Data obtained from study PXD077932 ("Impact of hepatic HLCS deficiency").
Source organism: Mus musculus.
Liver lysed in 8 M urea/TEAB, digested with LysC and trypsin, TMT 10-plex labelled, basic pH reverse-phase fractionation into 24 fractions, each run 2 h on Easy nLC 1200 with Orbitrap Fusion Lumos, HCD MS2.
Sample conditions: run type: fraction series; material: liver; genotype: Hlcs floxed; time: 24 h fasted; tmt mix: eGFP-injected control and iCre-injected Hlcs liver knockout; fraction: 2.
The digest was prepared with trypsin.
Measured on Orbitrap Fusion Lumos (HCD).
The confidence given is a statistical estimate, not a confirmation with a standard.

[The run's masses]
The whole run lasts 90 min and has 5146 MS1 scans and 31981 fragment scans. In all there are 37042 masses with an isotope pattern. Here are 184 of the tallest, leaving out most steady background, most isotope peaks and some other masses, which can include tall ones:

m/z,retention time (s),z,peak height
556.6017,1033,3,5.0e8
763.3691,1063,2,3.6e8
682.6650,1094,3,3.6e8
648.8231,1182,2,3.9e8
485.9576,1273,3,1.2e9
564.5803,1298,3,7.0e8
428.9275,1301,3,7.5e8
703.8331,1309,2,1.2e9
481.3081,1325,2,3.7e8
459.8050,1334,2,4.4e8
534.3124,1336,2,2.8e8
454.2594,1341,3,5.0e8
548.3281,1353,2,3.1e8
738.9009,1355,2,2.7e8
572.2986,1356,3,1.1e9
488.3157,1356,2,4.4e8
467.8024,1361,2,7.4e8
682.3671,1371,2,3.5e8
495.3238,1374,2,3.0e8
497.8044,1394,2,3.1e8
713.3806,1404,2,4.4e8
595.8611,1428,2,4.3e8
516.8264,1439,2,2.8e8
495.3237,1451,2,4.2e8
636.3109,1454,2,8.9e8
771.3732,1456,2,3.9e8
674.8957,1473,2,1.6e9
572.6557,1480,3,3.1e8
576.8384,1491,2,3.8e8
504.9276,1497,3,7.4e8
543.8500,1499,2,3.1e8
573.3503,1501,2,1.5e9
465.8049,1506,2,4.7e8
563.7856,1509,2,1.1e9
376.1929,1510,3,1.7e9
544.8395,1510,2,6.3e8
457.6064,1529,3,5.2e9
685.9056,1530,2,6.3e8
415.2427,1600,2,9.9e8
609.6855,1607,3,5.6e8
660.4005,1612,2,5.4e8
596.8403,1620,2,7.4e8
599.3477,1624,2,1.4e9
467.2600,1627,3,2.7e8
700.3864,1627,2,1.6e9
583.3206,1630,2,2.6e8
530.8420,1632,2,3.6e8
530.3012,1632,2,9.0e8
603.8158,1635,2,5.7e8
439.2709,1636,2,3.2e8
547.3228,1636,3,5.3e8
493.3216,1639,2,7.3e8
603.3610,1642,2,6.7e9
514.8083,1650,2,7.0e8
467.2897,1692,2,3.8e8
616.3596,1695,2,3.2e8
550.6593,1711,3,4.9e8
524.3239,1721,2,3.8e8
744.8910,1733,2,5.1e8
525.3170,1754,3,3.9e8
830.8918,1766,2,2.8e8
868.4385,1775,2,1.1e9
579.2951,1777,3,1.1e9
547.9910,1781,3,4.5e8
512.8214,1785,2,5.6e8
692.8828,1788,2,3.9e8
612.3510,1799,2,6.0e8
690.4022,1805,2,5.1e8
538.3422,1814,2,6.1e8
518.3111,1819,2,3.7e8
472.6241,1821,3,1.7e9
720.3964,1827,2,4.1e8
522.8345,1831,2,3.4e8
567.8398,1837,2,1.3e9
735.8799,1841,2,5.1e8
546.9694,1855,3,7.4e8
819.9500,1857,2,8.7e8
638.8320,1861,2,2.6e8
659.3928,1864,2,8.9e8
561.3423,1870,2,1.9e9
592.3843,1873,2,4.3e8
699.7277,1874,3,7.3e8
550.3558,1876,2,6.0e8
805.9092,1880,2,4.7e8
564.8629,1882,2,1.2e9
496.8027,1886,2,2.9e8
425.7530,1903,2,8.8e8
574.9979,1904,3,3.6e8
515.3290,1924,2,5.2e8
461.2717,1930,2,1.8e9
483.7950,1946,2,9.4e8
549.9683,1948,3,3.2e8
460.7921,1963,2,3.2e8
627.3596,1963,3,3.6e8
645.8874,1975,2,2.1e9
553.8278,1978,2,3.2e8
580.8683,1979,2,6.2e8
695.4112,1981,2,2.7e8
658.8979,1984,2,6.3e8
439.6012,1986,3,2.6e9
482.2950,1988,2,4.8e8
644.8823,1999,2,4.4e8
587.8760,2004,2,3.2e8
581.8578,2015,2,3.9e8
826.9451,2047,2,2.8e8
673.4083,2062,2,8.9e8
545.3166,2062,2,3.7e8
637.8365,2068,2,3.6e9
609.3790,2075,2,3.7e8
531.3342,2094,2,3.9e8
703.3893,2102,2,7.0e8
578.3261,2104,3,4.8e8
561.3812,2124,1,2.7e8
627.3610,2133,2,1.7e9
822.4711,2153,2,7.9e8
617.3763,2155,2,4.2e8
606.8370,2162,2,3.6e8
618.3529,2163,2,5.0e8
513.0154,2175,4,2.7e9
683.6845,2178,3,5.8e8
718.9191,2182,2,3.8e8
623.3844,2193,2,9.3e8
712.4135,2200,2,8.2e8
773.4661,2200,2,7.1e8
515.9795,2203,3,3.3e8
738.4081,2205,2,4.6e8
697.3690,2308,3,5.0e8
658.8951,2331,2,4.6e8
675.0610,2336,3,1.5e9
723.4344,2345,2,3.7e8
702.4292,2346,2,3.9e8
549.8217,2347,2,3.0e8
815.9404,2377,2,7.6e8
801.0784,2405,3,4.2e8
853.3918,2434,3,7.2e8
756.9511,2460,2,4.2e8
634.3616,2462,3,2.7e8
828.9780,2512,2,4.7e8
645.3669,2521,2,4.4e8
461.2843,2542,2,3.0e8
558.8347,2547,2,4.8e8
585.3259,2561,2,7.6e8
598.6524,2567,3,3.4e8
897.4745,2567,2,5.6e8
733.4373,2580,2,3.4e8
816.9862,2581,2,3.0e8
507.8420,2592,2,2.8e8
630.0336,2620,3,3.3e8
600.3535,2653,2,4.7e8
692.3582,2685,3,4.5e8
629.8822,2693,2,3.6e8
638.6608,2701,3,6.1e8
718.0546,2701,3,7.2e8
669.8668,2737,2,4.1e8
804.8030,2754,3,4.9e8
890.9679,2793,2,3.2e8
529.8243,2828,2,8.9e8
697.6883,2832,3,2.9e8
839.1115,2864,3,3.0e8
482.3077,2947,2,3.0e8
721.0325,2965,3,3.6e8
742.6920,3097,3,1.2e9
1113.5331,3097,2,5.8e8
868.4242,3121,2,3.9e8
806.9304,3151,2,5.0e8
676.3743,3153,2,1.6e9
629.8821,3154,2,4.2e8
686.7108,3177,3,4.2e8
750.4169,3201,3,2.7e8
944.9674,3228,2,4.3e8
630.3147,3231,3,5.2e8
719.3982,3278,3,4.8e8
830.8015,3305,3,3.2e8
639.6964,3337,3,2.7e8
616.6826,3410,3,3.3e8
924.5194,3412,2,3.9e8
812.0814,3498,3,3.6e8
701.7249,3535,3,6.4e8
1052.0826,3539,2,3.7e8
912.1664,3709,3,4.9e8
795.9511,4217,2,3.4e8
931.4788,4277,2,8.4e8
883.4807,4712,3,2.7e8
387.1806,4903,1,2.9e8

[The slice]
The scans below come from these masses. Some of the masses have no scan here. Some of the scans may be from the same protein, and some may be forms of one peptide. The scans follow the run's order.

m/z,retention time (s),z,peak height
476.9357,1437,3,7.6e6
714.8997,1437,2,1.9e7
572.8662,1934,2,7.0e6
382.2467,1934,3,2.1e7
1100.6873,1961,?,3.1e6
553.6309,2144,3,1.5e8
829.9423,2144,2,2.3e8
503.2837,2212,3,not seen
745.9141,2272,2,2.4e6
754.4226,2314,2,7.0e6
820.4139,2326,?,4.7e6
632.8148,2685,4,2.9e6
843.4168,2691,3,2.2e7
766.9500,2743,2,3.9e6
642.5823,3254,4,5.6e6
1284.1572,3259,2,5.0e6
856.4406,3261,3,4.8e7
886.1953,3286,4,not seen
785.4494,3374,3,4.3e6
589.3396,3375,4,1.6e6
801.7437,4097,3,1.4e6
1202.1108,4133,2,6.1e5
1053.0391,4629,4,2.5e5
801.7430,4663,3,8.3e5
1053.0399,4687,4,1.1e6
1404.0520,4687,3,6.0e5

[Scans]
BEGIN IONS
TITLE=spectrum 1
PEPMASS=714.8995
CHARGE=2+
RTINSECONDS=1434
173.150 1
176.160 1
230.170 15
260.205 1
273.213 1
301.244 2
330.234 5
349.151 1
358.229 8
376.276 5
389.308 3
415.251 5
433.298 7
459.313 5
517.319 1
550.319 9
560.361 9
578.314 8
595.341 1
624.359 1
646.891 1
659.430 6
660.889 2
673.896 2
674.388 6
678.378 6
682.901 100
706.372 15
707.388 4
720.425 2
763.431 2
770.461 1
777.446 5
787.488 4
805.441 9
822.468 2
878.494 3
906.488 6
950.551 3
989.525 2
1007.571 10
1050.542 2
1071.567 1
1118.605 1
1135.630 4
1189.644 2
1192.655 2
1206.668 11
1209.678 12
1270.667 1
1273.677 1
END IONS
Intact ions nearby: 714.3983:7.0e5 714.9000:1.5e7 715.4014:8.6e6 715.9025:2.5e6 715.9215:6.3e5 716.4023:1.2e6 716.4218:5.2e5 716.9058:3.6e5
Putative peptide: [TMT6plex]-QGYQVTM[Oxidation]K[TMT6plex]
Confidence in the match: confident, 99%
Next best: none
Protein: Ornithine transcarbamylase, mitochondrial (Otc, P11725)
Peak assignments:
mz,ion
230.17,cleaved tag
330.23,a1
349.15,internal-GYQ
358.23,b1
376.28,y1
415.25,b2
459.31,y2-CH4SO
550.32,a3
560.36,y3-CH4SO
578.31,b3
624.36,y3
659.43,y4-CH4SO
678.38,a4
682.90,p-CH4SO(2+)
706.37,b4
777.45,a5
787.49,y5-CH4SO
805.44,b5
878.49,a6
906.49,b6
950.55,y6-CH4SO
989.53,b7-CH4SO
1007.57,y7-CH4SO
1071.57,y7

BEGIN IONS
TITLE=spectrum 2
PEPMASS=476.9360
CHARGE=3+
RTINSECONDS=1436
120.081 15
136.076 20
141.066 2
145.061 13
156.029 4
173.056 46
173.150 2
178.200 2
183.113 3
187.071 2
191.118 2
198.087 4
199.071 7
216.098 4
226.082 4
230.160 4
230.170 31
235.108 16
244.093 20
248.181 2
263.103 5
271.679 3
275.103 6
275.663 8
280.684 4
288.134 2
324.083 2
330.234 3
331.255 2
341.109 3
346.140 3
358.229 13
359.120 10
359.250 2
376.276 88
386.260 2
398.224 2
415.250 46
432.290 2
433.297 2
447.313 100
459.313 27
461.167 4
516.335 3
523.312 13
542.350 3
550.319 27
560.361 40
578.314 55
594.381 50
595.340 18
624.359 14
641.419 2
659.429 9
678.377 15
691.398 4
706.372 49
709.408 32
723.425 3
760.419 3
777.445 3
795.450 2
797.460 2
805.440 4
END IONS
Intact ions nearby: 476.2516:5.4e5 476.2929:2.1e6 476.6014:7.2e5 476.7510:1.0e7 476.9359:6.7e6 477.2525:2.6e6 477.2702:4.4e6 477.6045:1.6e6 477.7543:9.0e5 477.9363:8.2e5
Same neutral mass as scan 1, at another charge and at about the same time. Recurring here: scan 1's b1, b2, b3, b4, b5, y1 and y3.
Putative peptide: [TMT6plex]-QGYQVTM[Oxidation]K[TMT6plex]
Confidence in the match: confident, 99%
Next best: none
Protein: Ornithine transcarbamylase, mitochondrial (Otc, P11725)
Peak assignments:
mz,ion
136.08,Imm-Y
230.17,cleaved tag
330.23,a1
358.23,b1
359.25,y1-NH3
376.28,y1
398.22,b2-NH3
415.25,b2
459.31,y2-CH4SO
523.31,y2
550.32,a3
560.36,y3-CH4SO
578.31,b3
624.36,y3
659.43,y4-CH4SO
678.38,a4
706.37,b4
723.43,y4
777.45,a5
805.44,b5

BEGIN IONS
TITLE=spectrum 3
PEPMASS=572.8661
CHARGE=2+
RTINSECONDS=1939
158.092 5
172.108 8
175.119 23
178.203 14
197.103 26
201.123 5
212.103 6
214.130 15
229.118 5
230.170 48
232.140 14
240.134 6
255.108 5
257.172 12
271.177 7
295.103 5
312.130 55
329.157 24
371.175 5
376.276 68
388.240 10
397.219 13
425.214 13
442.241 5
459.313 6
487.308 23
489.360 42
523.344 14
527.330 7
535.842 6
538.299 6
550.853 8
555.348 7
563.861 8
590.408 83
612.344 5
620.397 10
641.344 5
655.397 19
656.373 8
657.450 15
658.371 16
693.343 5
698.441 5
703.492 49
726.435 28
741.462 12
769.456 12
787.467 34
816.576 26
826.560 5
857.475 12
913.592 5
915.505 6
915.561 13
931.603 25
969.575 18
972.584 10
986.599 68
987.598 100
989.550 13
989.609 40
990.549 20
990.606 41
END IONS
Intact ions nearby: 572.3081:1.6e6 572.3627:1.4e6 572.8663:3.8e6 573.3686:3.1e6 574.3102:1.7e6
Putative peptide: GRDLLTLK[TMT6plex]
Confidence in the match: confident, 99%
Next best: none
Protein: Ornithine transcarbamylase, mitochondrial (Otc, P11725)
Peak assignments:
mz,ion
197.10,b2-NH3
214.13,b2
230.17,cleaved tag
312.13,b3-NH3
329.16,b3
376.28,y1
425.21,b4-NH3
442.24,b4
489.36,y2
535.84,y7-NH3(2+)
538.30,b5-NH3
563.86,p-H2O(2+)
590.41,y3
656.37,b6
703.49,y4
741.46,a7
769.46,b7
816.58,y5
913.59,y6-H2O
931.60,y6

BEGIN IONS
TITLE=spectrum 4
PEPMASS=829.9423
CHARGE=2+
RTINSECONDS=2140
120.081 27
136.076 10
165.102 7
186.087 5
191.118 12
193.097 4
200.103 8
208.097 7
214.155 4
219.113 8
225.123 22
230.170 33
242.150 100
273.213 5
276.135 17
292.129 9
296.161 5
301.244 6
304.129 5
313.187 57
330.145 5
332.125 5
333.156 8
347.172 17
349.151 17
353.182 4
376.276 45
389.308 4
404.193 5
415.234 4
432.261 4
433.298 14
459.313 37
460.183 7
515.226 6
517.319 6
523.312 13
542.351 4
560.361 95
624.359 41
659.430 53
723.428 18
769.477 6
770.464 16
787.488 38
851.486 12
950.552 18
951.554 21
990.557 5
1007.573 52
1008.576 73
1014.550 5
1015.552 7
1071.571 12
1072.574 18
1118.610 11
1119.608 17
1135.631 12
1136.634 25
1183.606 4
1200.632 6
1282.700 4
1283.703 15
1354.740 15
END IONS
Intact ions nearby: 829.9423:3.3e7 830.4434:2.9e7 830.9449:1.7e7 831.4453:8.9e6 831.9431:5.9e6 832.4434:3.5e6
Against scan 2, the neutral mass is about 230.08 Da heavier. Shared peaks include that scan's y1, y2, y3 and y4.
Putative peptide: LQAFQGYQVTM[Oxidation]K[TMT6plex]
Confidence in the match: confident, 99%
Next best: none
Protein: Ornithine transcarbamylase, mitochondrial (Otc, P11725)
Peak assignments:
mz,ion
120.08,Imm-F
136.08,Imm-Y
214.16,a2
225.12,b2-NH3
230.17,cleaved tag
242.15,b2
296.16,b3-NH3
313.19,b3
333.16,internal-FQG
347.17,internal-QAF
349.15,internal-QGY
376.28,y1
404.19,internal-AFQG
459.31,y2-CH4SO
523.31,y2
560.36,y3-CH4SO
624.36,y3
659.43,y4-CH4SO
723.43,y4
787.49,y5-CH4SO
851.49,y5
950.55,y6-CH4SO
951.55,y6-CH4SO M+1
1007.57,y7-CH4SO
1014.55,y6
1071.57,y7
1135.63,y8-CH4SO
1282.70,y9-CH4SO

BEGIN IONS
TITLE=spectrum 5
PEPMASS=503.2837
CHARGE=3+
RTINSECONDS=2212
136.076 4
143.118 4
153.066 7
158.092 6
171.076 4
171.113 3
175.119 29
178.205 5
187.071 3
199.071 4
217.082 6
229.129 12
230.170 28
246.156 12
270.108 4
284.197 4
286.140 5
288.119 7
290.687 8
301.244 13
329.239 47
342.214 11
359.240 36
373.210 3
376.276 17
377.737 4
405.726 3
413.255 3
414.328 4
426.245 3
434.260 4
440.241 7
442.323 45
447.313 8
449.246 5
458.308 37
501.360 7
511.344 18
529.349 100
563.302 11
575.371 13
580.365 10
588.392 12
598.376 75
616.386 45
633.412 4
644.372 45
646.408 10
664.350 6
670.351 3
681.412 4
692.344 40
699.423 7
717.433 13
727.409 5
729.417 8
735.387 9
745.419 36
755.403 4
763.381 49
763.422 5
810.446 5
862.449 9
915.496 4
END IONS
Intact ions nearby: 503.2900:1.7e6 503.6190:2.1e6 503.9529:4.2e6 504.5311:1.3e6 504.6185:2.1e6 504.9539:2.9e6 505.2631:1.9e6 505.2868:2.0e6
Putative peptide: [TMT6plex]-VLSSM[Oxidation]TDAVLAR
Confidence in the match: confident, 99%
Next best: none
Protein: Ornithine transcarbamylase, mitochondrial (Otc, P11725)
Peak assignments:
mz,ion
143.12,internal-AV-CO
158.09,y1-NH3
171.11,internal-AV
175.12,y1
187.07,internal-DA
199.07,internal-TD-H2O
217.08,internal-TD
229.13,y2-NH3
230.17,cleaved tag
246.16,y2
270.11,internal-TDA-H2O
284.20,internal-AVL
286.14,internal-DAV
288.12,internal-TDA
301.24,a1
329.24,b1
342.21,y3-NH3
359.24,y3
373.21,y7(2+)
414.33,a2
442.32,b2
458.31,y4
501.36,a3
511.34,b3-H2O
529.35,b3
588.39,a4
598.38,b4-H2O
616.39,b4
644.37,y6
699.42,b5-CH4SO
727.41,y7-H2O
745.42,y7
763.42,b5
915.50,b7-CH4SO
Apparently also in the isolation window: [TMT6plex]-GFEEAVAAGAK[TMT6plex] (3+, m/z 503.29): y1 376.28, b2 434.26, y2 447.31, b3 563.30, y4 575.37, y5 646.41, b4 692.34, b5 763.38, b6 862.45

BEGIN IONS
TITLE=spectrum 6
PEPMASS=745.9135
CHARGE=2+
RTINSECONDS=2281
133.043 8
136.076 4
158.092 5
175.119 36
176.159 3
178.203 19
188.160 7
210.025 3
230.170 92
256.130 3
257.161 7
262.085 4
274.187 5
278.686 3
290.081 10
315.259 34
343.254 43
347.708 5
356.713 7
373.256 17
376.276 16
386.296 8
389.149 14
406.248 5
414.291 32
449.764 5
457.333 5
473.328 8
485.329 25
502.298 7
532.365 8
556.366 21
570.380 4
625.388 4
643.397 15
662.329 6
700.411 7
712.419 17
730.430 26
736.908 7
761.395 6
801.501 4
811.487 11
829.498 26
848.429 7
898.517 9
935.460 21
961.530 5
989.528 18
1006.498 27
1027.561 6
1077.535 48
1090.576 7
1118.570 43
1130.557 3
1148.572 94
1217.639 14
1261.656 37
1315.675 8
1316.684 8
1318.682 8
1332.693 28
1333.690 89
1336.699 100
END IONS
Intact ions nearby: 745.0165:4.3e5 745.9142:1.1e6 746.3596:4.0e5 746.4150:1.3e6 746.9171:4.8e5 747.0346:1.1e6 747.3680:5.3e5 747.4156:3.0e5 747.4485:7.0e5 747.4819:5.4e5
Putative peptide: [TMT6plex]-LAAASSVC[Carbamidomethyl]EVVR
Confidence in the match: confident, 99%
Next best: none
Protein: Glucokinase regulatory protein (Gckr, Q91X44)
Peak assignments:
mz,ion
133.04,Imm-C(cam)
158.09,y1-NH3
175.12,y1
230.17,cleaved tag
257.16,y2-NH3
262.09,internal-C[Carbamidomethyl]E-CO
274.19,y2
290.08,internal-C[Carbamidomethyl]E
315.26,a1
343.25,b1
373.26,y3
386.30,a2
389.15,internal-VC[Carbamidomethyl]E
414.29,b2
457.33,a3
485.33,b3
502.30,y4
556.37,b4
625.39,b5-H2O
643.40,b5
662.33,y5
712.42,b6-H2O
730.43,b6
736.91,p-H2O(2+)
761.40,y6
801.50,a7
811.49,b7-H2O
829.50,b7
848.43,y7
935.46,y8
961.53,a8
989.53,b8
1006.50,y9
1077.54,y10
1090.58,a9
1118.57,b9
1130.56,y11-H2O
1148.57,y11
1217.64,b10

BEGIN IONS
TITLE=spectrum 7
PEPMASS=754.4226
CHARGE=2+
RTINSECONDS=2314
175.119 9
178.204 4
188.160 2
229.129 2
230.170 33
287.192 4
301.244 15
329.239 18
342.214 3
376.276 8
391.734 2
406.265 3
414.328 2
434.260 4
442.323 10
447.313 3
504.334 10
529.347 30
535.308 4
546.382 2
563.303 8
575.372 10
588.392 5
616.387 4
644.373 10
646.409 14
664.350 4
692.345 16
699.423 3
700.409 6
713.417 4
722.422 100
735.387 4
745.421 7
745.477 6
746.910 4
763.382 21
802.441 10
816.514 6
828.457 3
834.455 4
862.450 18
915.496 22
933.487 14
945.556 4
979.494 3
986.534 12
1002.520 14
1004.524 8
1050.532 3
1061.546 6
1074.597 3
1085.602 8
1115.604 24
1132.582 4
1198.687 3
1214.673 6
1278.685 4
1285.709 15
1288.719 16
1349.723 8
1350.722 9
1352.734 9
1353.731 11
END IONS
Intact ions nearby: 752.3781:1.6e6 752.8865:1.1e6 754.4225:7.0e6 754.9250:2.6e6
Same neutral mass as scan 5, at another charge, but 2 min later. Recurring here: that scan's b1, b2, b4, y1, y6 and y7.
Putative peptide: [TMT6plex]-VLSSM[Oxidation]TDAVLAR
Confidence in the match: confident, 98%
Next best: none
Protein: Ornithine transcarbamylase, mitochondrial (Otc, P11725)
Peak assignments:
mz,ion
175.12,y1
229.13,y2-NH3
230.17,cleaved tag
301.24,a1
329.24,b1
342.21,y3-NH3
414.33,a2
442.32,b2
588.39,a4
616.39,b4
644.37,y6
699.42,b5-CH4SO
722.42,p-CH4SO(2+)
745.42,y7
828.46,y8-CH4SO
915.50,y9-CH4SO
979.49,b7
986.53,b8-CH4SO
1002.52,y10-CH4SO
1050.53,b8
1085.60,b9-CH4SO
1115.60,y11-CH4SO
1198.69,b10-CH4SO
Apparently also in the isolation window: [TMT6plex]-GFEEAVAAGAK[TMT6plex] (2+, m/z 754.43): y1 376.28, b2 434.26, y2 447.31, y3 504.33, b3 563.30, y4 575.37, y5 646.41, b4 692.35, y6 745.48, b5 763.38, y7 816.51, b6 862.45, b7 933.49, y8 945.56, b8 1004.52, b9 1061.55, y9 1074.60, b10 1132.58

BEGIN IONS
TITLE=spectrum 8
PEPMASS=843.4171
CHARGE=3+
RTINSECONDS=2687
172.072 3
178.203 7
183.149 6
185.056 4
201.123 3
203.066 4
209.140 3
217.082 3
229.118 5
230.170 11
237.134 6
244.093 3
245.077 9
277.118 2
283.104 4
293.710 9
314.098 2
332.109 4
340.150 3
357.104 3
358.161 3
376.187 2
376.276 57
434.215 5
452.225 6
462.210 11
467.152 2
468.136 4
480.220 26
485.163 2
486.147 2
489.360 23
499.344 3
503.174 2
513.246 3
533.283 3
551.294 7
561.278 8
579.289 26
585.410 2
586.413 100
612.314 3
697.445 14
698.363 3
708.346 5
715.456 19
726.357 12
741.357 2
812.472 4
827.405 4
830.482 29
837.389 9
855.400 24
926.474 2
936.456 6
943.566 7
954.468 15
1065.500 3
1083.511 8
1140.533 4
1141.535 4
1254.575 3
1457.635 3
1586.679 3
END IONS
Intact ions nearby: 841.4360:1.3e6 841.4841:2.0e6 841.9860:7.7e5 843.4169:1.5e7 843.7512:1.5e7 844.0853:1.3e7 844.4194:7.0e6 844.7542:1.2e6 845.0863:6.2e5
Putative peptide: ENVHVFEVEGNSDELDEPIK[TMT6plex]
Confidence in the match: confident, 99%
Next best: none
Protein: Threonine synthase-like 2 (Thnsl2, Q80W22)
Peak assignments:
mz,ion
172.07,internal-GN
185.06,internal-SD-H2O
201.12,internal-EV-CO
203.07,internal-SD
209.14,internal-VH-CO
217.08,internal-DE-CO
229.12,internal-EV
230.17,cleaved tag
237.13,internal-VH
244.09,b2
245.08,internal-DE
277.12,internal-FE
293.71,y3(2+)
314.10,internal-SDE-H2O
332.11,internal-SDE
340.15,internal-EVE-H2O
358.16,internal-EVE
376.19,internal-VFE
376.28,y1
452.23,a4
462.21,b4-H2O
480.22,b4
489.36,y2
513.25,internal-HVFE
551.29,a5
561.28,b5-H2O
579.29,b5
586.41,y3
697.45,y4-H2O
698.36,a6
708.35,b6-H2O
715.46,y4
726.36,b6
812.47,y5-H2O
827.41,a7
830.48,y5
837.39,b7-H2O
855.40,b7
926.47,a8
936.46,b8-H2O
943.57,y6
954.47,b8
1065.50,b9-H2O
1083.51,b9
1140.53,b10
1141.54,b10 M+1
1254.58,b11

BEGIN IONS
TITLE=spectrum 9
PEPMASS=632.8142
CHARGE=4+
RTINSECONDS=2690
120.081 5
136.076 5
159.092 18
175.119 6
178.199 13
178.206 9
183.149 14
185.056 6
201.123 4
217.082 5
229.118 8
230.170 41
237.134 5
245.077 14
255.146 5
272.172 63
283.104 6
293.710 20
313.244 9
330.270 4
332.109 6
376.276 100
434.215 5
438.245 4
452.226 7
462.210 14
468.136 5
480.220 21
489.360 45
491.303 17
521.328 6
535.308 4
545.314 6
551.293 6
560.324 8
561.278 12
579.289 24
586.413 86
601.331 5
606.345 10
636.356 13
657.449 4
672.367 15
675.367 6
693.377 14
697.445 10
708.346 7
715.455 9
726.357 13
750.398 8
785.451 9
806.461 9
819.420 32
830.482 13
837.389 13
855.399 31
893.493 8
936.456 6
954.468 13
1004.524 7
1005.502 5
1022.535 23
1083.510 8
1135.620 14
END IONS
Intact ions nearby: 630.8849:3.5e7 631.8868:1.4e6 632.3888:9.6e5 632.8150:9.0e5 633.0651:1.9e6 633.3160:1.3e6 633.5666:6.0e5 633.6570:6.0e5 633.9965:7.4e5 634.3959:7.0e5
The same neutral mass as scan 8, in a different charge state and at about the same time. Shared peaks include that scan's b8, b9, y1, y2, y3, y3(2+), y4 and y5.
Putative peptide: ENVHVFEVEGNSDELDEPIK[TMT6plex]
Confidence in the match: confident, 99%
Next best: none
Protein: Threonine synthase-like 2 (Thnsl2, Q80W22)
Peak assignments:
mz,ion
120.08,Imm-F
201.12,internal-EV-CO
217.08,internal-DE-CO
229.12,internal-EV
230.17,cleaved tag
237.13,internal-VH
245.08,internal-DE
293.71,y3(2+)
332.11,internal-SDE
376.28,y1
452.23,a4
462.21,b4-H2O
480.22,b4
489.36,y2
551.29,a5
561.28,b5-H2O
579.29,b5
586.41,y3
697.45,y4-H2O
708.35,b6-H2O
715.46,y4
726.36,b6
830.48,y5
837.39,b7-H2O
855.40,b7
936.46,b8-H2O
954.47,b8
1083.51,b9

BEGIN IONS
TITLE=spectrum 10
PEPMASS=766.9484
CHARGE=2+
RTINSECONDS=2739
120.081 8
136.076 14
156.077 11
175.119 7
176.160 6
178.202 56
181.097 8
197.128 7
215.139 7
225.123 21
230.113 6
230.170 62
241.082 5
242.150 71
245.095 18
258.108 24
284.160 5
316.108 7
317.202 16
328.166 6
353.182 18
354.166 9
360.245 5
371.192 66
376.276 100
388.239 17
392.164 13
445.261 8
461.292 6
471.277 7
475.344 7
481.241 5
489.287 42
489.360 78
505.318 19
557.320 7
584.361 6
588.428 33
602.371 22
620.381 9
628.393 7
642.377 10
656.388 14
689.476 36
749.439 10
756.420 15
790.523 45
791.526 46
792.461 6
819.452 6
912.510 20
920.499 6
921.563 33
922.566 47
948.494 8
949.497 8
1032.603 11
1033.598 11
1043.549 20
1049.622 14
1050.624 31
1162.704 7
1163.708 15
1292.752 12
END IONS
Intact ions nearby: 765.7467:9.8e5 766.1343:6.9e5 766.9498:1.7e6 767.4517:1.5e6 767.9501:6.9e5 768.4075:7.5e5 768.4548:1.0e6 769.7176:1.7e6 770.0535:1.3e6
Putative peptide: IQELQMTTVLK[TMT6plex]
Confidence in the match: confident, 99%
Next best: none
Protein: Threonine synthase-like 2 (Thnsl2, Q80W22)
Peak assignments:
mz,ion
225.12,b2-NH3
230.11,internal-QE-CO
230.17,cleaved tag
242.15,b2
258.11,internal-QE
353.18,b3-H2O
354.17,b3-NH3
371.19,b3
376.28,y1
489.36,y2
588.43,y3
689.48,y4
790.52,y5
791.53,y5 M+1
921.56,y6
1032.60,y7-NH3
1033.60,y7-NH3 M+1
1049.62,y7
1162.70,y8

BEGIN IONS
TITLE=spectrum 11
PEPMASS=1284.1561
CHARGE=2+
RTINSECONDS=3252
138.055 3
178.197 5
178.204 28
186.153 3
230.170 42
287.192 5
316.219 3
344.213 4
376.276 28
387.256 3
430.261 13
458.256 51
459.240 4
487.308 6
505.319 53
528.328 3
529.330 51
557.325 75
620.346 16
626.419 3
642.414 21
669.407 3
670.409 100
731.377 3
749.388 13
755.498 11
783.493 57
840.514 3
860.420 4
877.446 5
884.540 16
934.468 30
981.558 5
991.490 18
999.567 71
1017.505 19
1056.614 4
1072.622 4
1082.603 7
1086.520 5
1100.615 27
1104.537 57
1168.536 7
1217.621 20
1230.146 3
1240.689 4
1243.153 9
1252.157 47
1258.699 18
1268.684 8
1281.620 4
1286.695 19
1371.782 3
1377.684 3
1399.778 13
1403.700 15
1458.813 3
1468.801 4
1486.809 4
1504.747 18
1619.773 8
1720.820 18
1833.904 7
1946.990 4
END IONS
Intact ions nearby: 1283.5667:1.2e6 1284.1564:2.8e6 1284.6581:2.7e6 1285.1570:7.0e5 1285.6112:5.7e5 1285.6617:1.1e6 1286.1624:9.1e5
Putative peptide: [TMT6plex]-GGNVLITDTWISM[Oxidation]GQEDEK[TMT6plex]
Confidence in the match: confident, 99%
Next best: none
Protein: Ornithine transcarbamylase, mitochondrial (Otc, P11725)
Peak assignments:
mz,ion
230.17,cleaved tag
287.19,b1
316.22,a2
344.21,b2
376.28,y1
430.26,a3
458.26,b3
487.31,y2-H2O
505.32,y2
529.33,a4
557.33,b4
620.35,y3
642.41,a5
670.41,b5
731.38,y4-H2O
749.39,y4
755.50,a6
783.49,b6
860.42,y5-NH3
877.45,y5
884.54,b7
934.47,y6
981.56,b8-H2O
999.57,b8
1017.51,y7-CH4SO
1072.62,a9
1082.60,b9-H2O
1100.62,b9
1104.54,y8-CH4SO
1168.54,y8
1217.62,y9-CH4SO
1252.16,p-CH4SO(2+)
1258.70,a10
1268.68,b10-H2O
1281.62,y9
1286.70,b10
1371.78,a11
1399.78,b11
1403.70,y10-CH4SO
1458.81,a12
1468.80,b12-H2O
1486.81,b12
1504.75,y11-CH4SO
1619.77,y12-CH4SO
1720.82,y13-CH4SO
1833.90,y14-CH4SO
1946.99,y15-CH4SO

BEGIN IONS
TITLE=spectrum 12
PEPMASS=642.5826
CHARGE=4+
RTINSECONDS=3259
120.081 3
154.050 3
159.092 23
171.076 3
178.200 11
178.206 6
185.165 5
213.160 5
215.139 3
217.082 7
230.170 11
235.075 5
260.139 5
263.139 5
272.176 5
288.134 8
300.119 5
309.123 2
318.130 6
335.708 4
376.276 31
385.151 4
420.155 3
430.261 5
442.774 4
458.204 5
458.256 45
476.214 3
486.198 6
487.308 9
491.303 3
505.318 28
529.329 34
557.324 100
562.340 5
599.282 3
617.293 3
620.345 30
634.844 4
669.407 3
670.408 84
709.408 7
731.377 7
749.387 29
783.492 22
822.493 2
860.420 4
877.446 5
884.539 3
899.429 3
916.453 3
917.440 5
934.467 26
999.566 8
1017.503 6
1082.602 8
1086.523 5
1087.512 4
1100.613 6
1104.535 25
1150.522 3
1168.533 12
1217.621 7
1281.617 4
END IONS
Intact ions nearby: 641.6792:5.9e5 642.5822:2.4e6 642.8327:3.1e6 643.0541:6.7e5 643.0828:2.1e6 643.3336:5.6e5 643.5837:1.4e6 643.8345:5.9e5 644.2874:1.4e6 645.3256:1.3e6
The same neutral mass as scan 11, at another charge and at about the same time. Recurring here: scan 11's y1, y2, y3, y4, y5, y6, y8 and y9.
Putative peptide: [TMT6plex]-GGNVLITDTWISM[Oxidation]GQEDEK[TMT6plex]
Confidence in the match: confident, 99%
Next best: none
Protein: Ornithine transcarbamylase, mitochondrial (Otc, P11725)
Peak assignments:
mz,ion
159.09,Imm-W
185.17,internal-VL-CO
213.16,internal-VL
215.14,internal-IT
217.08,internal-TD
230.17,cleaved tag
235.08,internal-SM[Oxidation]
260.14,internal-TW-CO
288.13,internal-TW
300.12,internal-TDT-H2O
318.13,internal-TDT
376.28,y1
420.16,internal-SM[Oxidation]GQ
430.26,a3
458.26,b3
487.31,y2-H2O
505.32,y2
529.33,a4
557.32,b4
620.35,y3
670.41,b5
731.38,y4-H2O
749.39,y4
783.49,b6
860.42,y5-NH3
877.45,y5
884.54,b7
916.45,y6-H2O
917.44,y6-NH3
934.47,y6
999.57,b8
1017.50,y7-CH4SO
1082.60,b9-H2O
1100.61,b9
1104.54,y8-CH4SO
1150.52,y8-H2O
1168.53,y8
1217.62,y9-CH4SO
1281.62,y9

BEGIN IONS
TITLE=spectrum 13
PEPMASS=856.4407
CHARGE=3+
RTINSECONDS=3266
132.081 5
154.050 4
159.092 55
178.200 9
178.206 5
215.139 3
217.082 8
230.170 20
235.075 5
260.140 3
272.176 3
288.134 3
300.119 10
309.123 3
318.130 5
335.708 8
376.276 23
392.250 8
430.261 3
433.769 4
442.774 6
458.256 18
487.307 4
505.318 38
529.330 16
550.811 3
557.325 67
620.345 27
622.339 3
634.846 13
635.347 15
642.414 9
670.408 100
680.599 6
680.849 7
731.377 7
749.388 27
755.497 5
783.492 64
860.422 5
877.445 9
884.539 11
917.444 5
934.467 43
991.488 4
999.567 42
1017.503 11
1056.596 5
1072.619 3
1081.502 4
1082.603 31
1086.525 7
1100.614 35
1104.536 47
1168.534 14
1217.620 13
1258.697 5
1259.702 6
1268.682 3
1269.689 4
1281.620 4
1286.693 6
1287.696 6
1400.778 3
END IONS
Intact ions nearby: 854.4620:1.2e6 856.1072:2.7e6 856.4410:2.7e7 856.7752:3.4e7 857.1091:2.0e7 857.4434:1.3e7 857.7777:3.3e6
The same neutral mass as scan 12, in a different charge state and at about the same time. The peaks in common include scan 12's y1, y2, y3, y4, y5, y6, y8 and y9.
Putative peptide: [TMT6plex]-GGNVLITDTWISM[Oxidation]GQEDEK[TMT6plex]
Confidence in the match: confident, 99%
Next best: none
Protein: Ornithine transcarbamylase, mitochondrial (Otc, P11725)
Peak assignments:
mz,ion
159.09,Imm-W
215.14,internal-IT
217.08,internal-TD
230.17,cleaved tag
235.08,internal-SM[Oxidation]
260.14,internal-TW-CO
288.13,internal-TW
300.12,internal-TDT-H2O
318.13,internal-TDT
376.28,y1
430.26,a3
458.26,b3
487.31,y2-H2O
505.32,y2
529.33,a4
557.33,b4
620.35,y3
642.41,a5
670.41,b5
731.38,y4-H2O
749.39,y4
755.50,a6
783.49,b6
860.42,y5-NH3
877.45,y5
884.54,b7
917.44,y6-NH3
934.47,y6
999.57,b8
1017.50,y7-CH4SO
1072.62,a9
1081.50,y7
1082.60,b9-H2O
1100.61,b9
1104.54,y8-CH4SO
1168.53,y8
1217.62,y9-CH4SO
1258.70,a10
1259.70,a10 M+1
1268.68,b10-H2O
1269.69,b10-H2O M+1
1281.62,y9
1286.69,b10
1287.70,b10 M+1

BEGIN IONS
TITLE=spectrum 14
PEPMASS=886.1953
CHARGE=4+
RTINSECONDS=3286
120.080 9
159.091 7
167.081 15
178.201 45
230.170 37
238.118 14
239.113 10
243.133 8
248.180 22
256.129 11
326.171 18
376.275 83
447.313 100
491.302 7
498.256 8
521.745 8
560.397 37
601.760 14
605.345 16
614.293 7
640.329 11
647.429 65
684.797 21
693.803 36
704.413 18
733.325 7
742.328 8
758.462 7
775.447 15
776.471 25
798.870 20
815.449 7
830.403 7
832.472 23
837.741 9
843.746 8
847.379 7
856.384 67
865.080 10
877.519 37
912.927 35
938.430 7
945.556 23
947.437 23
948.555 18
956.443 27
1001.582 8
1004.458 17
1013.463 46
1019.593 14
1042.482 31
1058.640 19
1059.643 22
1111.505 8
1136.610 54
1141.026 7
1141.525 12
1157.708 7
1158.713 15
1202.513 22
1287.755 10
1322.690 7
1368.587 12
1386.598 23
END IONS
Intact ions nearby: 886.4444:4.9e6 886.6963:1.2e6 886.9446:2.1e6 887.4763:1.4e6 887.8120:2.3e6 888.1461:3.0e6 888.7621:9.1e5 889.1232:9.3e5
Putative peptide: [TMT6plex]-THTTC[Carbamidomethyl]PDC[Carbamidomethyl]PSPIDLSNPSALEAATESLAK[TMT6plex]
Confidence in the match: confident, 99%
Next best: none
Protein: Fetuin-B (Fetub, Q9QXC1)
Peak assignments:
mz,ion
230.17,cleaved tag
238.12,internal-PSA-H2O
239.11,internal-HT
243.13,internal-LE
256.13,internal-PSA
326.17,internal-PID
376.28,y1
447.31,y2
498.26,internal-PSALE
521.75,b7(2+)
560.40,y3
601.76,b8(2+)
640.33,internal-PIDLSN
647.43,y4
684.80,b10-H2O(2+)
693.80,b10(2+)
733.33,b11-H2O(2+)
742.33,b11(2+)
758.46,y5-H2O
776.47,y5
798.87,b12(2+)
830.40,b5
847.38,b13-H2O(2+)
856.38,b13(2+)
877.52,y6
912.93,b14(2+)
947.44,b15-H2O(2+)
948.56,y7
956.44,b15(2+)
1001.58,y8-H2O
1004.46,b16-H2O(2+)
1013.46,b16(2+)
1019.59,y8
1042.48,b7
1141.03,b19(2+)
1141.53,b19(2+) M+1
1202.51,b8
1368.59,b10-H2O
1386.60,b10

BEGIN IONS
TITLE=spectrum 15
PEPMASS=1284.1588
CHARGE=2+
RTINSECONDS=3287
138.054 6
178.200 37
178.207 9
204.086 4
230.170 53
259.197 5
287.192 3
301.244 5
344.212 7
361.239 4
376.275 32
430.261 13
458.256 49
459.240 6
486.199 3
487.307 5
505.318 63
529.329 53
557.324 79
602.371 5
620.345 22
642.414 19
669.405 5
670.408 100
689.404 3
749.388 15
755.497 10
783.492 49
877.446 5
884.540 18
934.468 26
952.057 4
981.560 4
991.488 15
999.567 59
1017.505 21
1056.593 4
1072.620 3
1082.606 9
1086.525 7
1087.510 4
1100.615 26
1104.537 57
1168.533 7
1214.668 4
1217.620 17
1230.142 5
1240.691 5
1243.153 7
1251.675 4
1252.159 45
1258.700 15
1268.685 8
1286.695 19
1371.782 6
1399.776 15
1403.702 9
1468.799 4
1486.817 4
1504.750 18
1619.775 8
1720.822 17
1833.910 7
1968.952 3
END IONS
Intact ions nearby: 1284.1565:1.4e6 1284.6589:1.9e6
The same neutral mass as scan 12, at another charge and at about the same time. Recurring here: that scan's b9, y1, y2, y3, y4, y5, y6 and y8.
Putative peptide: [TMT6plex]-GGNVLITDTWISM[Oxidation]GQEDEK[TMT6plex]
Confidence in the match: confident, 99%
Next best: none
Protein: Ornithine transcarbamylase, mitochondrial (Otc, P11725)
Peak assignments:
mz,ion
230.17,cleaved tag
259.20,a1
287.19,b1
344.21,b2
376.28,y1
430.26,a3
458.26,b3
487.31,y2-H2O
505.32,y2
529.33,a4
557.32,b4
620.35,y3
642.41,a5
670.41,b5
749.39,y4
755.50,a6
783.49,b6
877.45,y5
884.54,b7
934.47,y6
981.56,b8-H2O
999.57,b8
1017.51,y7-CH4SO
1072.62,a9
1082.61,b9-H2O
1100.62,b9
1104.54,y8-CH4SO
1168.53,y8
1217.62,y9-CH4SO
1252.16,p-CH4SO(2+)
1258.70,a10
1268.69,b10-H2O
1286.70,b10
1371.78,a11
1399.78,b11
1403.70,y10-CH4SO
1468.80,b12-H2O
1486.82,b12
1504.75,y11-CH4SO
1619.78,y12-CH4SO
1720.82,y13-CH4SO
1833.91,y14-CH4SO

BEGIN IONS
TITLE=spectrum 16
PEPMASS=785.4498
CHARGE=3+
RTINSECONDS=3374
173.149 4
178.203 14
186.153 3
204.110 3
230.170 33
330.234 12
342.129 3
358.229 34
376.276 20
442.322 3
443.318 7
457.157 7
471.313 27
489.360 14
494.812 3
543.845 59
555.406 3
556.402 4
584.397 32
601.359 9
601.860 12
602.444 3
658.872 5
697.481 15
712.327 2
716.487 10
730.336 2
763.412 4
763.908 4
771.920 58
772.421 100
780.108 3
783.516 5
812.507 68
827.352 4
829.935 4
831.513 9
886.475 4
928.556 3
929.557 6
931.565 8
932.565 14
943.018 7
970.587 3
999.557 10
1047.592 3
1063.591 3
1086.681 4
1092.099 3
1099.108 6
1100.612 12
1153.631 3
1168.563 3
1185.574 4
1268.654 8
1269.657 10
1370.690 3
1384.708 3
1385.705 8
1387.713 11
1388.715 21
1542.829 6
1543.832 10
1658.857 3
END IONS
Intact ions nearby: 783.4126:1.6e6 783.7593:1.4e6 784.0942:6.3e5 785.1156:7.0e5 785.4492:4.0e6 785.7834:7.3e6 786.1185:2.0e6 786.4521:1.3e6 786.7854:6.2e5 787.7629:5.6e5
Putative peptide: [TMT6plex]-QLLIDPEDDVRDNILK[TMT6plex]
Confidence in the match: confident, 99%
Next best: none
Protein: Cadherin-2 (Cdh2, P15116) (or a close relative)
Peak assignments:
mz,ion
230.17,cleaved tag
330.23,a1
342.13,internal-DPE
358.23,b1
376.28,y1
443.32,a2
457.16,internal-DPED
471.31,b2
489.36,y2
543.85,y7(2+)
556.40,a3
584.40,b3
601.36,y8(2+)
601.86,y8(2+) M+1
602.44,y3
658.87,y9(2+)
697.48,b4
712.33,internal-PEDDVR
716.49,y4
763.41,y11-NH3(2+)
763.91,y11-NH3(2+) M+1
771.92,y11(2+)
772.42,y11(2+) M+1
812.51,b5
831.51,y5
970.59,y6-NH3
1086.68,y7
1153.63,b8
1268.65,b9
1269.66,b9 M+1
1542.83,y11
1543.83,y11 M+1

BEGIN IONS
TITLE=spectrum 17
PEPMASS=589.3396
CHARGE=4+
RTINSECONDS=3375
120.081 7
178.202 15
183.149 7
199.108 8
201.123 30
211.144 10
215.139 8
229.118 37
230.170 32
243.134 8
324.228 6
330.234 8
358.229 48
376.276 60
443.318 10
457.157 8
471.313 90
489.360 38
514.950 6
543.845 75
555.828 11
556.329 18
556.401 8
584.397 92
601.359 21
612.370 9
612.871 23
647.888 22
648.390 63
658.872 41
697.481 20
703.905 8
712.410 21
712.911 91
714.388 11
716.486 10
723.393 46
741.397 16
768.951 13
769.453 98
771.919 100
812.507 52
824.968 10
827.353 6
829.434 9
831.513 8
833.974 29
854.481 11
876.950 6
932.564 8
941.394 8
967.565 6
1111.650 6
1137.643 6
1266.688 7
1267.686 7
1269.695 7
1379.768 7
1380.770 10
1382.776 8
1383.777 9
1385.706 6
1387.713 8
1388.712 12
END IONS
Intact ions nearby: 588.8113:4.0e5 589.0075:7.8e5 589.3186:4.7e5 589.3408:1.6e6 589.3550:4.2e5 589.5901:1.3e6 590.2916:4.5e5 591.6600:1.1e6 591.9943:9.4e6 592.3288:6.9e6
Same neutral mass as scan 16, at another charge and at about the same time. Shared peaks include scan 16's y1, y2, y4, y5, y7(2+), y8(2+), y9(2+) and y11(2+).
Putative peptide: [TMT6plex]-QLLIDPEDDVRDNILK[TMT6plex]
Confidence in the match: confident, 99%
Next best: none
Protein: Cadherin-2 (Cdh2, P15116) (or a close relative)
Peak assignments:
mz,ion
201.12,internal-ID-CO
229.12,internal-ID
230.17,cleaved tag
330.23,a1
358.23,b1
376.28,y1
443.32,a2
457.16,internal-DPED
471.31,b2
489.36,y2
514.95,y11(3+)
543.85,y7(2+)
556.40,a3
584.40,b3
601.36,y8(2+)
658.87,y9(2+)
697.48,b4
714.39,y10-H2O(2+)
716.49,y4
723.39,y10(2+)
771.92,y11(2+)
812.51,b5
829.43,y12(2+)
831.51,y5
876.95,b13(2+)

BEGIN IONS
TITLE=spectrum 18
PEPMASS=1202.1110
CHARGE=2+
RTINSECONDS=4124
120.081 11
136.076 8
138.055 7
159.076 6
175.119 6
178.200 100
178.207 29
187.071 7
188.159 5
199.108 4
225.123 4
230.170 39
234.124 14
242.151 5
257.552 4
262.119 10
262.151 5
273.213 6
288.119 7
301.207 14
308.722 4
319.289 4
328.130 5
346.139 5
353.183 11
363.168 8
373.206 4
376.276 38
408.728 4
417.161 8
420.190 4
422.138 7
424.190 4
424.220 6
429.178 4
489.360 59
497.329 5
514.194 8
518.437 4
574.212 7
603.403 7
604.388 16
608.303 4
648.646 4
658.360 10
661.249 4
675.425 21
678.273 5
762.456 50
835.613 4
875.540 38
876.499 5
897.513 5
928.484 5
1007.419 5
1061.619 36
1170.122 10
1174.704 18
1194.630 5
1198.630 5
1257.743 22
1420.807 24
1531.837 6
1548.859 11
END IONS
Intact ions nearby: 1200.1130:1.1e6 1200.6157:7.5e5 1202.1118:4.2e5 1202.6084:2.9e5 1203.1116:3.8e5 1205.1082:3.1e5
Putative peptide: NFTGEEIQYM[Oxidation]LWLSADLK[TMT6plex]
Confidence in the match: confident, 99%
Next best: none
Protein: Ornithine transcarbamylase, mitochondrial (Otc, P11725)
Peak assignments:
mz,ion
120.08,Imm-F
136.08,Imm-Y
159.08,internal-TG
187.07,internal-GE
230.17,cleaved tag
234.12,a2
242.15,internal-IQ
262.12,b2
288.12,internal-TGE
346.14,b3-NH3
363.17,b3
376.28,y1
417.16,internal-TGEE
420.19,b4
424.19,internal-YM[Oxidation]L
489.36,y2
604.39,y3
661.25,b6-NH3
675.43,y4
678.27,b6
762.46,y5
875.54,y6
1061.62,y7
1174.70,y8
1257.74,y9-CH4SO
1420.81,y10-CH4SO
1548.86,y11-CH4SO

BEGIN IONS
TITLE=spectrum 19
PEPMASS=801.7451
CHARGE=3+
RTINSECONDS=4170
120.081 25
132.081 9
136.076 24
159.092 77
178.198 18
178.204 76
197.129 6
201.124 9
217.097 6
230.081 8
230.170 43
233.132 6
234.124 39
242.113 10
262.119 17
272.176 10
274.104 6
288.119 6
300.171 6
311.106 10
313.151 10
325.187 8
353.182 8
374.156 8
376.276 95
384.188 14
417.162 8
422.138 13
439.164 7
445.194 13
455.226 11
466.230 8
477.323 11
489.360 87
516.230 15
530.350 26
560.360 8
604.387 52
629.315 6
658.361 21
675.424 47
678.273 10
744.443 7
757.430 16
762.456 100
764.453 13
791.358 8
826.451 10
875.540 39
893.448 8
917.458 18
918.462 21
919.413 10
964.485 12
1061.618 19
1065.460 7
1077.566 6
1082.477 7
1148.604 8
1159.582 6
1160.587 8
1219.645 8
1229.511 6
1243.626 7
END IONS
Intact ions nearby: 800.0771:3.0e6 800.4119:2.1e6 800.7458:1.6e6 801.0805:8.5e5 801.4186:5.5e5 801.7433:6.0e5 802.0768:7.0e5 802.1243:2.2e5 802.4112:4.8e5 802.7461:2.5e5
The same neutral mass as scan 18, in a different charge state. Shared peaks include scan 18's b6, y1, y2, y3, y4, y5, y6 and y7.
Putative peptide: NFTGEEIQYM[Oxidation]LWLSADLK[TMT6plex]
Confidence in the match: confident, 99%
Next best: none
Protein: Ornithine transcarbamylase, mitochondrial (Otc, P11725)
Peak assignments:
mz,ion
120.08,Imm-F
136.08,Imm-Y
159.09,Imm-W
201.12,internal-LS
230.17,cleaved tag
234.12,a2
262.12,b2
272.18,internal-LW-CO
274.10,internal-SAD
288.12,internal-TGE
300.17,internal-LW
311.11,internal-YM[Oxidation]
376.28,y1
417.16,internal-TGEE
439.16,internal-QYM[Oxidation]
489.36,y2
604.39,y3
675.42,y4
678.27,b6
744.44,y5-H2O
762.46,y5
791.36,b7
875.54,y6
919.41,b8
1061.62,y7
1065.46,b9-NH3
1082.48,b9
1229.51,b10

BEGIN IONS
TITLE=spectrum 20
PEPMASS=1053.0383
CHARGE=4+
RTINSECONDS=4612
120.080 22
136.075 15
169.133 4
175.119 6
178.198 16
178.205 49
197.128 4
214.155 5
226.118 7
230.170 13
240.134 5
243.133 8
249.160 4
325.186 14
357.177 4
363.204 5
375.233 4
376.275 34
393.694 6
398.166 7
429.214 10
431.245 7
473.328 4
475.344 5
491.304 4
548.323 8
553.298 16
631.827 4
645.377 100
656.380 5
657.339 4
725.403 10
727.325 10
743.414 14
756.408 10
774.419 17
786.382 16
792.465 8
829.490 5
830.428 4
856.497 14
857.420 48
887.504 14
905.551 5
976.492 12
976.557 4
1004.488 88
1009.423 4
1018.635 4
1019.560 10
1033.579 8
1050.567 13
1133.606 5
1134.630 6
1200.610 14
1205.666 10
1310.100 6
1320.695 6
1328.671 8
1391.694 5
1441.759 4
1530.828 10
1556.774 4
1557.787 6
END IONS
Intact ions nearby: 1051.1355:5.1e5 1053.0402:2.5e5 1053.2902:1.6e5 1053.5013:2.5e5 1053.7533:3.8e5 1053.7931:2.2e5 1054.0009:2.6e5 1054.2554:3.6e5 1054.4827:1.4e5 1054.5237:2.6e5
Putative peptide: [TMT6plex]-GGSPEEAFPVQLDLTTNPQGDTLDVSFLYLEPGDK[TMT6plex] at M+1
Confidence in the match: likely, 80%
Next best: [TMT6plex]-GGSPEEAFPVQLDLTTN[Deamidated]PQGDTLDVSFLYLEPGDK[TMT6plex], unlikely, 5%
Deamidation and a 13C precursor both add about 1 Da.
Protein: Fetuin-B (Fetub, Q9QXC1)
Peak assignments under the best match:
mz,ion
120.08,Imm-F
136.08,Imm-Y
169.13,internal-PV-CO
197.13,internal-PV
226.12,internal-PQ
230.17,cleaved tag
243.13,internal-LE
325.19,internal-PVQ
357.18,internal-QLD
376.28,y1
398.17,internal-PQGD
431.25,b3
491.30,y2
548.32,y3
553.30,internal-PVQLD
645.38,y4
657.34,b5
756.41,y5-H2O
774.42,y5
786.38,b6
857.42,b7
887.50,y6
976.49,a8
1004.49,b8
1050.57,y7
1200.61,b10
1328.67,b11
1441.76,b12
1556.77,b13
1557.79,b13 M+1

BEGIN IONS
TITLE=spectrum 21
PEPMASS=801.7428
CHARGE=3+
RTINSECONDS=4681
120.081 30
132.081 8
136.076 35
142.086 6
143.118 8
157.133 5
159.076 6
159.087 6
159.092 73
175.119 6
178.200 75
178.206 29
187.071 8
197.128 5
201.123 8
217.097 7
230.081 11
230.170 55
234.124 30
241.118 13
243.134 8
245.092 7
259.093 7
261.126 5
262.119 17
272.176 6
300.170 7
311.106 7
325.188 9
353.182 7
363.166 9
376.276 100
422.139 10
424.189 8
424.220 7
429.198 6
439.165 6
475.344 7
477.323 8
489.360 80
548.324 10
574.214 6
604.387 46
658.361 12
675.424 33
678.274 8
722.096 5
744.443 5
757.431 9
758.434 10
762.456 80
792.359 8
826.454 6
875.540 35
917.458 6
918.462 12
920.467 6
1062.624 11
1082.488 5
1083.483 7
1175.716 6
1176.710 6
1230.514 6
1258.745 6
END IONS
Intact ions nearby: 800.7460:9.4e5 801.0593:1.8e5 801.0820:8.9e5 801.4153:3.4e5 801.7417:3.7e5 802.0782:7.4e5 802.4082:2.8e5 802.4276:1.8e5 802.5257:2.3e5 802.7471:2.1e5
Same neutral mass as scan 18, at another charge, but 9 min later. Recurring here: scan 18's b3, b6, y1, y2, y3, y4, y5 and y6.
Putative peptide: NFTGEEIQYM[Oxidation]LWLSADLK[TMT6plex]
Confidence in the match: probable, 95%
Next best: NFTGEEIQYMLW[Oxidation]LSADLK[TMT6plex], unlikely, 5%
Too few site-determining ions to place the modification firmly.
Protein: Ornithine transcarbamylase, mitochondrial (Otc, P11725)
Peak assignments under the best match:
mz,ion
120.08,Imm-F
136.08,Imm-Y
159.08,internal-TG
159.09,Imm-W
187.07,internal-GE
201.12,internal-LS
230.17,cleaved tag
234.12,a2
243.13,internal-EI
245.09,b2-NH3
259.09,internal-EE
261.13,internal-M[Oxidation]L
262.12,b2
272.18,internal-LW-CO
300.17,internal-LW
311.11,internal-YM[Oxidation]
363.17,b3
376.28,y1
424.19,internal-YM[Oxidation]L
429.20,internal-GEEI
439.17,internal-QYM[Oxidation]
489.36,y2
604.39,y3
675.42,y4
678.27,b6
744.44,y5-H2O
762.46,y5
875.54,y6
1082.49,b9

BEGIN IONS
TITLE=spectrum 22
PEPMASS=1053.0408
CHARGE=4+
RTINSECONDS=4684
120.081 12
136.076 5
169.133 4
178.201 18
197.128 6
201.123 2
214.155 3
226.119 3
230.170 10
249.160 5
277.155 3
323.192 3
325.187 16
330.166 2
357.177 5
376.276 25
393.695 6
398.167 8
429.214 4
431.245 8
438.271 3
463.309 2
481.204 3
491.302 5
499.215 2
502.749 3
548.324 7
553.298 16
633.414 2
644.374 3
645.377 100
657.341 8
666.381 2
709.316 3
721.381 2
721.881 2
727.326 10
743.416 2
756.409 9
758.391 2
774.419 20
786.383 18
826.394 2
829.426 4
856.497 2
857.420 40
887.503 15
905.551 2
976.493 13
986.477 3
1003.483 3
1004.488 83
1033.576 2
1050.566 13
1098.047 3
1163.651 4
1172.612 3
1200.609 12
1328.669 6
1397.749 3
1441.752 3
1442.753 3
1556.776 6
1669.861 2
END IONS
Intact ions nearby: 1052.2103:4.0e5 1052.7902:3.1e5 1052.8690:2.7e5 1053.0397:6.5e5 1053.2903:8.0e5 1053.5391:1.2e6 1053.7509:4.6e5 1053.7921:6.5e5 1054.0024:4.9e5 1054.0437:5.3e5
Putative peptide: [TMT6plex]-GGSPEEAFPVQLDLTTNPQGDTLDVSFLYLEPGDK[TMT6plex] at M+1
Confidence in the match: confident, 98%
Next best: none
Protein: Fetuin-B (Fetub, Q9QXC1)
Peak assignments:
mz,ion
120.08,Imm-F
136.08,Imm-Y
169.13,internal-PV-CO
197.13,internal-PV
226.12,internal-PQ
230.17,cleaved tag
249.16,internal-LY-CO
277.16,internal-LY
323.19,y4(2+)
325.19,internal-PVQ
330.17,internal-DLT
357.18,internal-QLD
376.28,y1
398.17,internal-PQGD
431.25,b3
438.27,internal-PVQL
491.30,y2
499.22,internal-PQGDT
548.32,y3
553.30,internal-PVQLD
645.38,y4
657.34,b5
666.38,internal-PVQLDL
756.41,y5-H2O
758.39,a6
774.42,y5
786.38,b6
829.43,a7
857.42,b7
887.50,y6
976.49,a8
986.48,b8-H2O
1004.49,b8
1050.57,y7
1163.65,y8
1172.61,a10
1200.61,b10
1328.67,b11
1397.75,y10
1441.75,b12
1442.75,b12 M+1
1556.78,b13
1669.86,b14

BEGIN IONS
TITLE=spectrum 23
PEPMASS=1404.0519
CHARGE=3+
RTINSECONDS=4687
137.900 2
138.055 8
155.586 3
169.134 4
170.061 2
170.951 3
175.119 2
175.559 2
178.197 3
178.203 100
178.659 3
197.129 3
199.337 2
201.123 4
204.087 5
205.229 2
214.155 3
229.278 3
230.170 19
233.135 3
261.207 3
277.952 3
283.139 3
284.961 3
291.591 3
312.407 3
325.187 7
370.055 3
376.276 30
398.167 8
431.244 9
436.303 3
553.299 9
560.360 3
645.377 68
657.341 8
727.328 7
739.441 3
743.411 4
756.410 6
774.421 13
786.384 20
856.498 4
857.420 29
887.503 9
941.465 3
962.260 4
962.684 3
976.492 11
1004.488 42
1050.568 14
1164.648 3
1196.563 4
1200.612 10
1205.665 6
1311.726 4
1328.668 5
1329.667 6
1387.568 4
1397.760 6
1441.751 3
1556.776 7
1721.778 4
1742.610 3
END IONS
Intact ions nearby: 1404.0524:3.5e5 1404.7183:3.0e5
Putative peptide: [TMT6plex]-GGSPEEAFPVQLDLTTNPQGDTLDVSFLYLEPGDK[TMT6plex] at M+2
Confidence in the match: probable, 90%
Next best: none
Protein: Fetuin-B (Fetub, Q9QXC1)
Peak assignments:
mz,ion
169.13,internal-PV-CO
197.13,internal-PV
230.17,cleaved tag
283.14,internal-PQG
325.19,internal-PVQ
376.28,y1
398.17,internal-PQGD
431.24,b3
553.30,internal-PVQLD
645.38,y4
657.34,b5
756.41,y5-H2O
774.42,y5
786.38,b6
857.42,b7
887.50,y6
976.49,a8
1004.49,b8
1050.57,y7
1200.61,b10
1328.67,b11
1329.67,b11 M+1
1397.76,y10
1441.75,b12
1556.78,b13

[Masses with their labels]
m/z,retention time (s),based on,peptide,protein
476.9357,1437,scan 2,[TMT6plex]-QGYQVTM[Oxidation]K[TMT6plex],Otc
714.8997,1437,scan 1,[TMT6plex]-QGYQVTM[Oxidation]K[TMT6plex],Otc
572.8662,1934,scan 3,GRDLLTLK[TMT6plex],Otc
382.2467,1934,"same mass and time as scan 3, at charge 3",GRDLLTLK[TMT6plex],Otc
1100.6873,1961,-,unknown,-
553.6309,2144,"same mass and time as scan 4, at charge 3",LQAFQGYQVTM[Oxidation]K[TMT6plex],Otc
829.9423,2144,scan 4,LQAFQGYQVTM[Oxidation]K[TMT6plex],Otc
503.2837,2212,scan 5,[TMT6plex]-VLSSM[Oxidation]TDAVLAR,Otc
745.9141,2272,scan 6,[TMT6plex]-LAAASSVC[Carbamidomethyl]EVVR,Gckr
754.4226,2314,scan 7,[TMT6plex]-VLSSM[Oxidation]TDAVLAR,Otc
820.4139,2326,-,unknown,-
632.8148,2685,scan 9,ENVHVFEVEGNSDELDEPIK[TMT6plex],Thnsl2
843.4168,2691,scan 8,ENVHVFEVEGNSDELDEPIK[TMT6plex],Thnsl2
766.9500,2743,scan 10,IQELQMTTVLK[TMT6plex],Thnsl2
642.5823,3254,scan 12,[TMT6plex]-GGNVLITDTWISM[Oxidation]GQEDEK[TMT6plex],Otc
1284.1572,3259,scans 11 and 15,[TMT6plex]-GGNVLITDTWISM[Oxidation]GQEDEK[TMT6plex],Otc
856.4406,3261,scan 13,[TMT6plex]-GGNVLITDTWISM[Oxidation]GQEDEK[TMT6plex],Otc
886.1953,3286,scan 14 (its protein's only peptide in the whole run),[TMT6plex]-THTTC[Carbamidomethyl]PDC[Carbamidomethyl]PSPIDLSNPSALEAATESLAK[TMT6plex],Fetub (rests on one peptide)
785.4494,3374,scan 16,[TMT6plex]-QLLIDPEDDVRDNILK[TMT6plex],Cdh2 (or a close relative)
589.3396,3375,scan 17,[TMT6plex]-QLLIDPEDDVRDNILK[TMT6plex],Cdh2 (or a close relative)
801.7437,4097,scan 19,NFTGEEIQYM[Oxidation]LWLSADLK[TMT6plex],Otc
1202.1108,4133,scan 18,NFTGEEIQYM[Oxidation]LWLSADLK[TMT6plex],Otc
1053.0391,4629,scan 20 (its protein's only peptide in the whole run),[TMT6plex]-GGSPEEAFPVQLDLTTNPQGDTLDVSFLYLEPGDK[TMT6plex] at M+1 (uncertain),Fetub (rests on one peptide)
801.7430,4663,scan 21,NFTGEEIQYM[Oxidation]LWLSADLK[TMT6plex] (site uncertain),Otc
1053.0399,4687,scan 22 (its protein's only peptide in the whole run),[TMT6plex]-GGSPEEAFPVQLDLTTNPQGDTLDVSFLYLEPGDK[TMT6plex] at M+1,Fetub (rests on one peptide)
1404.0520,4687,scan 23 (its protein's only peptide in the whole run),[TMT6plex]-GGSPEEAFPVQLDLTTNPQGDTLDVSFLYLEPGDK[TMT6plex] at M+2,Fetub (rests on one peptide)

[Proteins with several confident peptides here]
- Scans 1, 2, 3, 4, 5, 7, 11, 12, 13, 15, 18, 19 and 21: 6 peptides of Ornithine transcarbamylase, mitochondrial (Otc, P11725). These scans cover residues 39-64, 130-141, 256-274 and 278-289 of its 354 residues.
- Scans 8, 9 and 10: 2 peptides of Threonine synthase-like 2 (Thnsl2, Q80W22). These scans cover residues 173-203 of its 483 residues.
- Scans 14, 20, 22 and 23: 2 peptides of Fetuin-B (Fetub, Q9QXC1). These scans cover residues 150-178 and 323-357 of its 388 residues.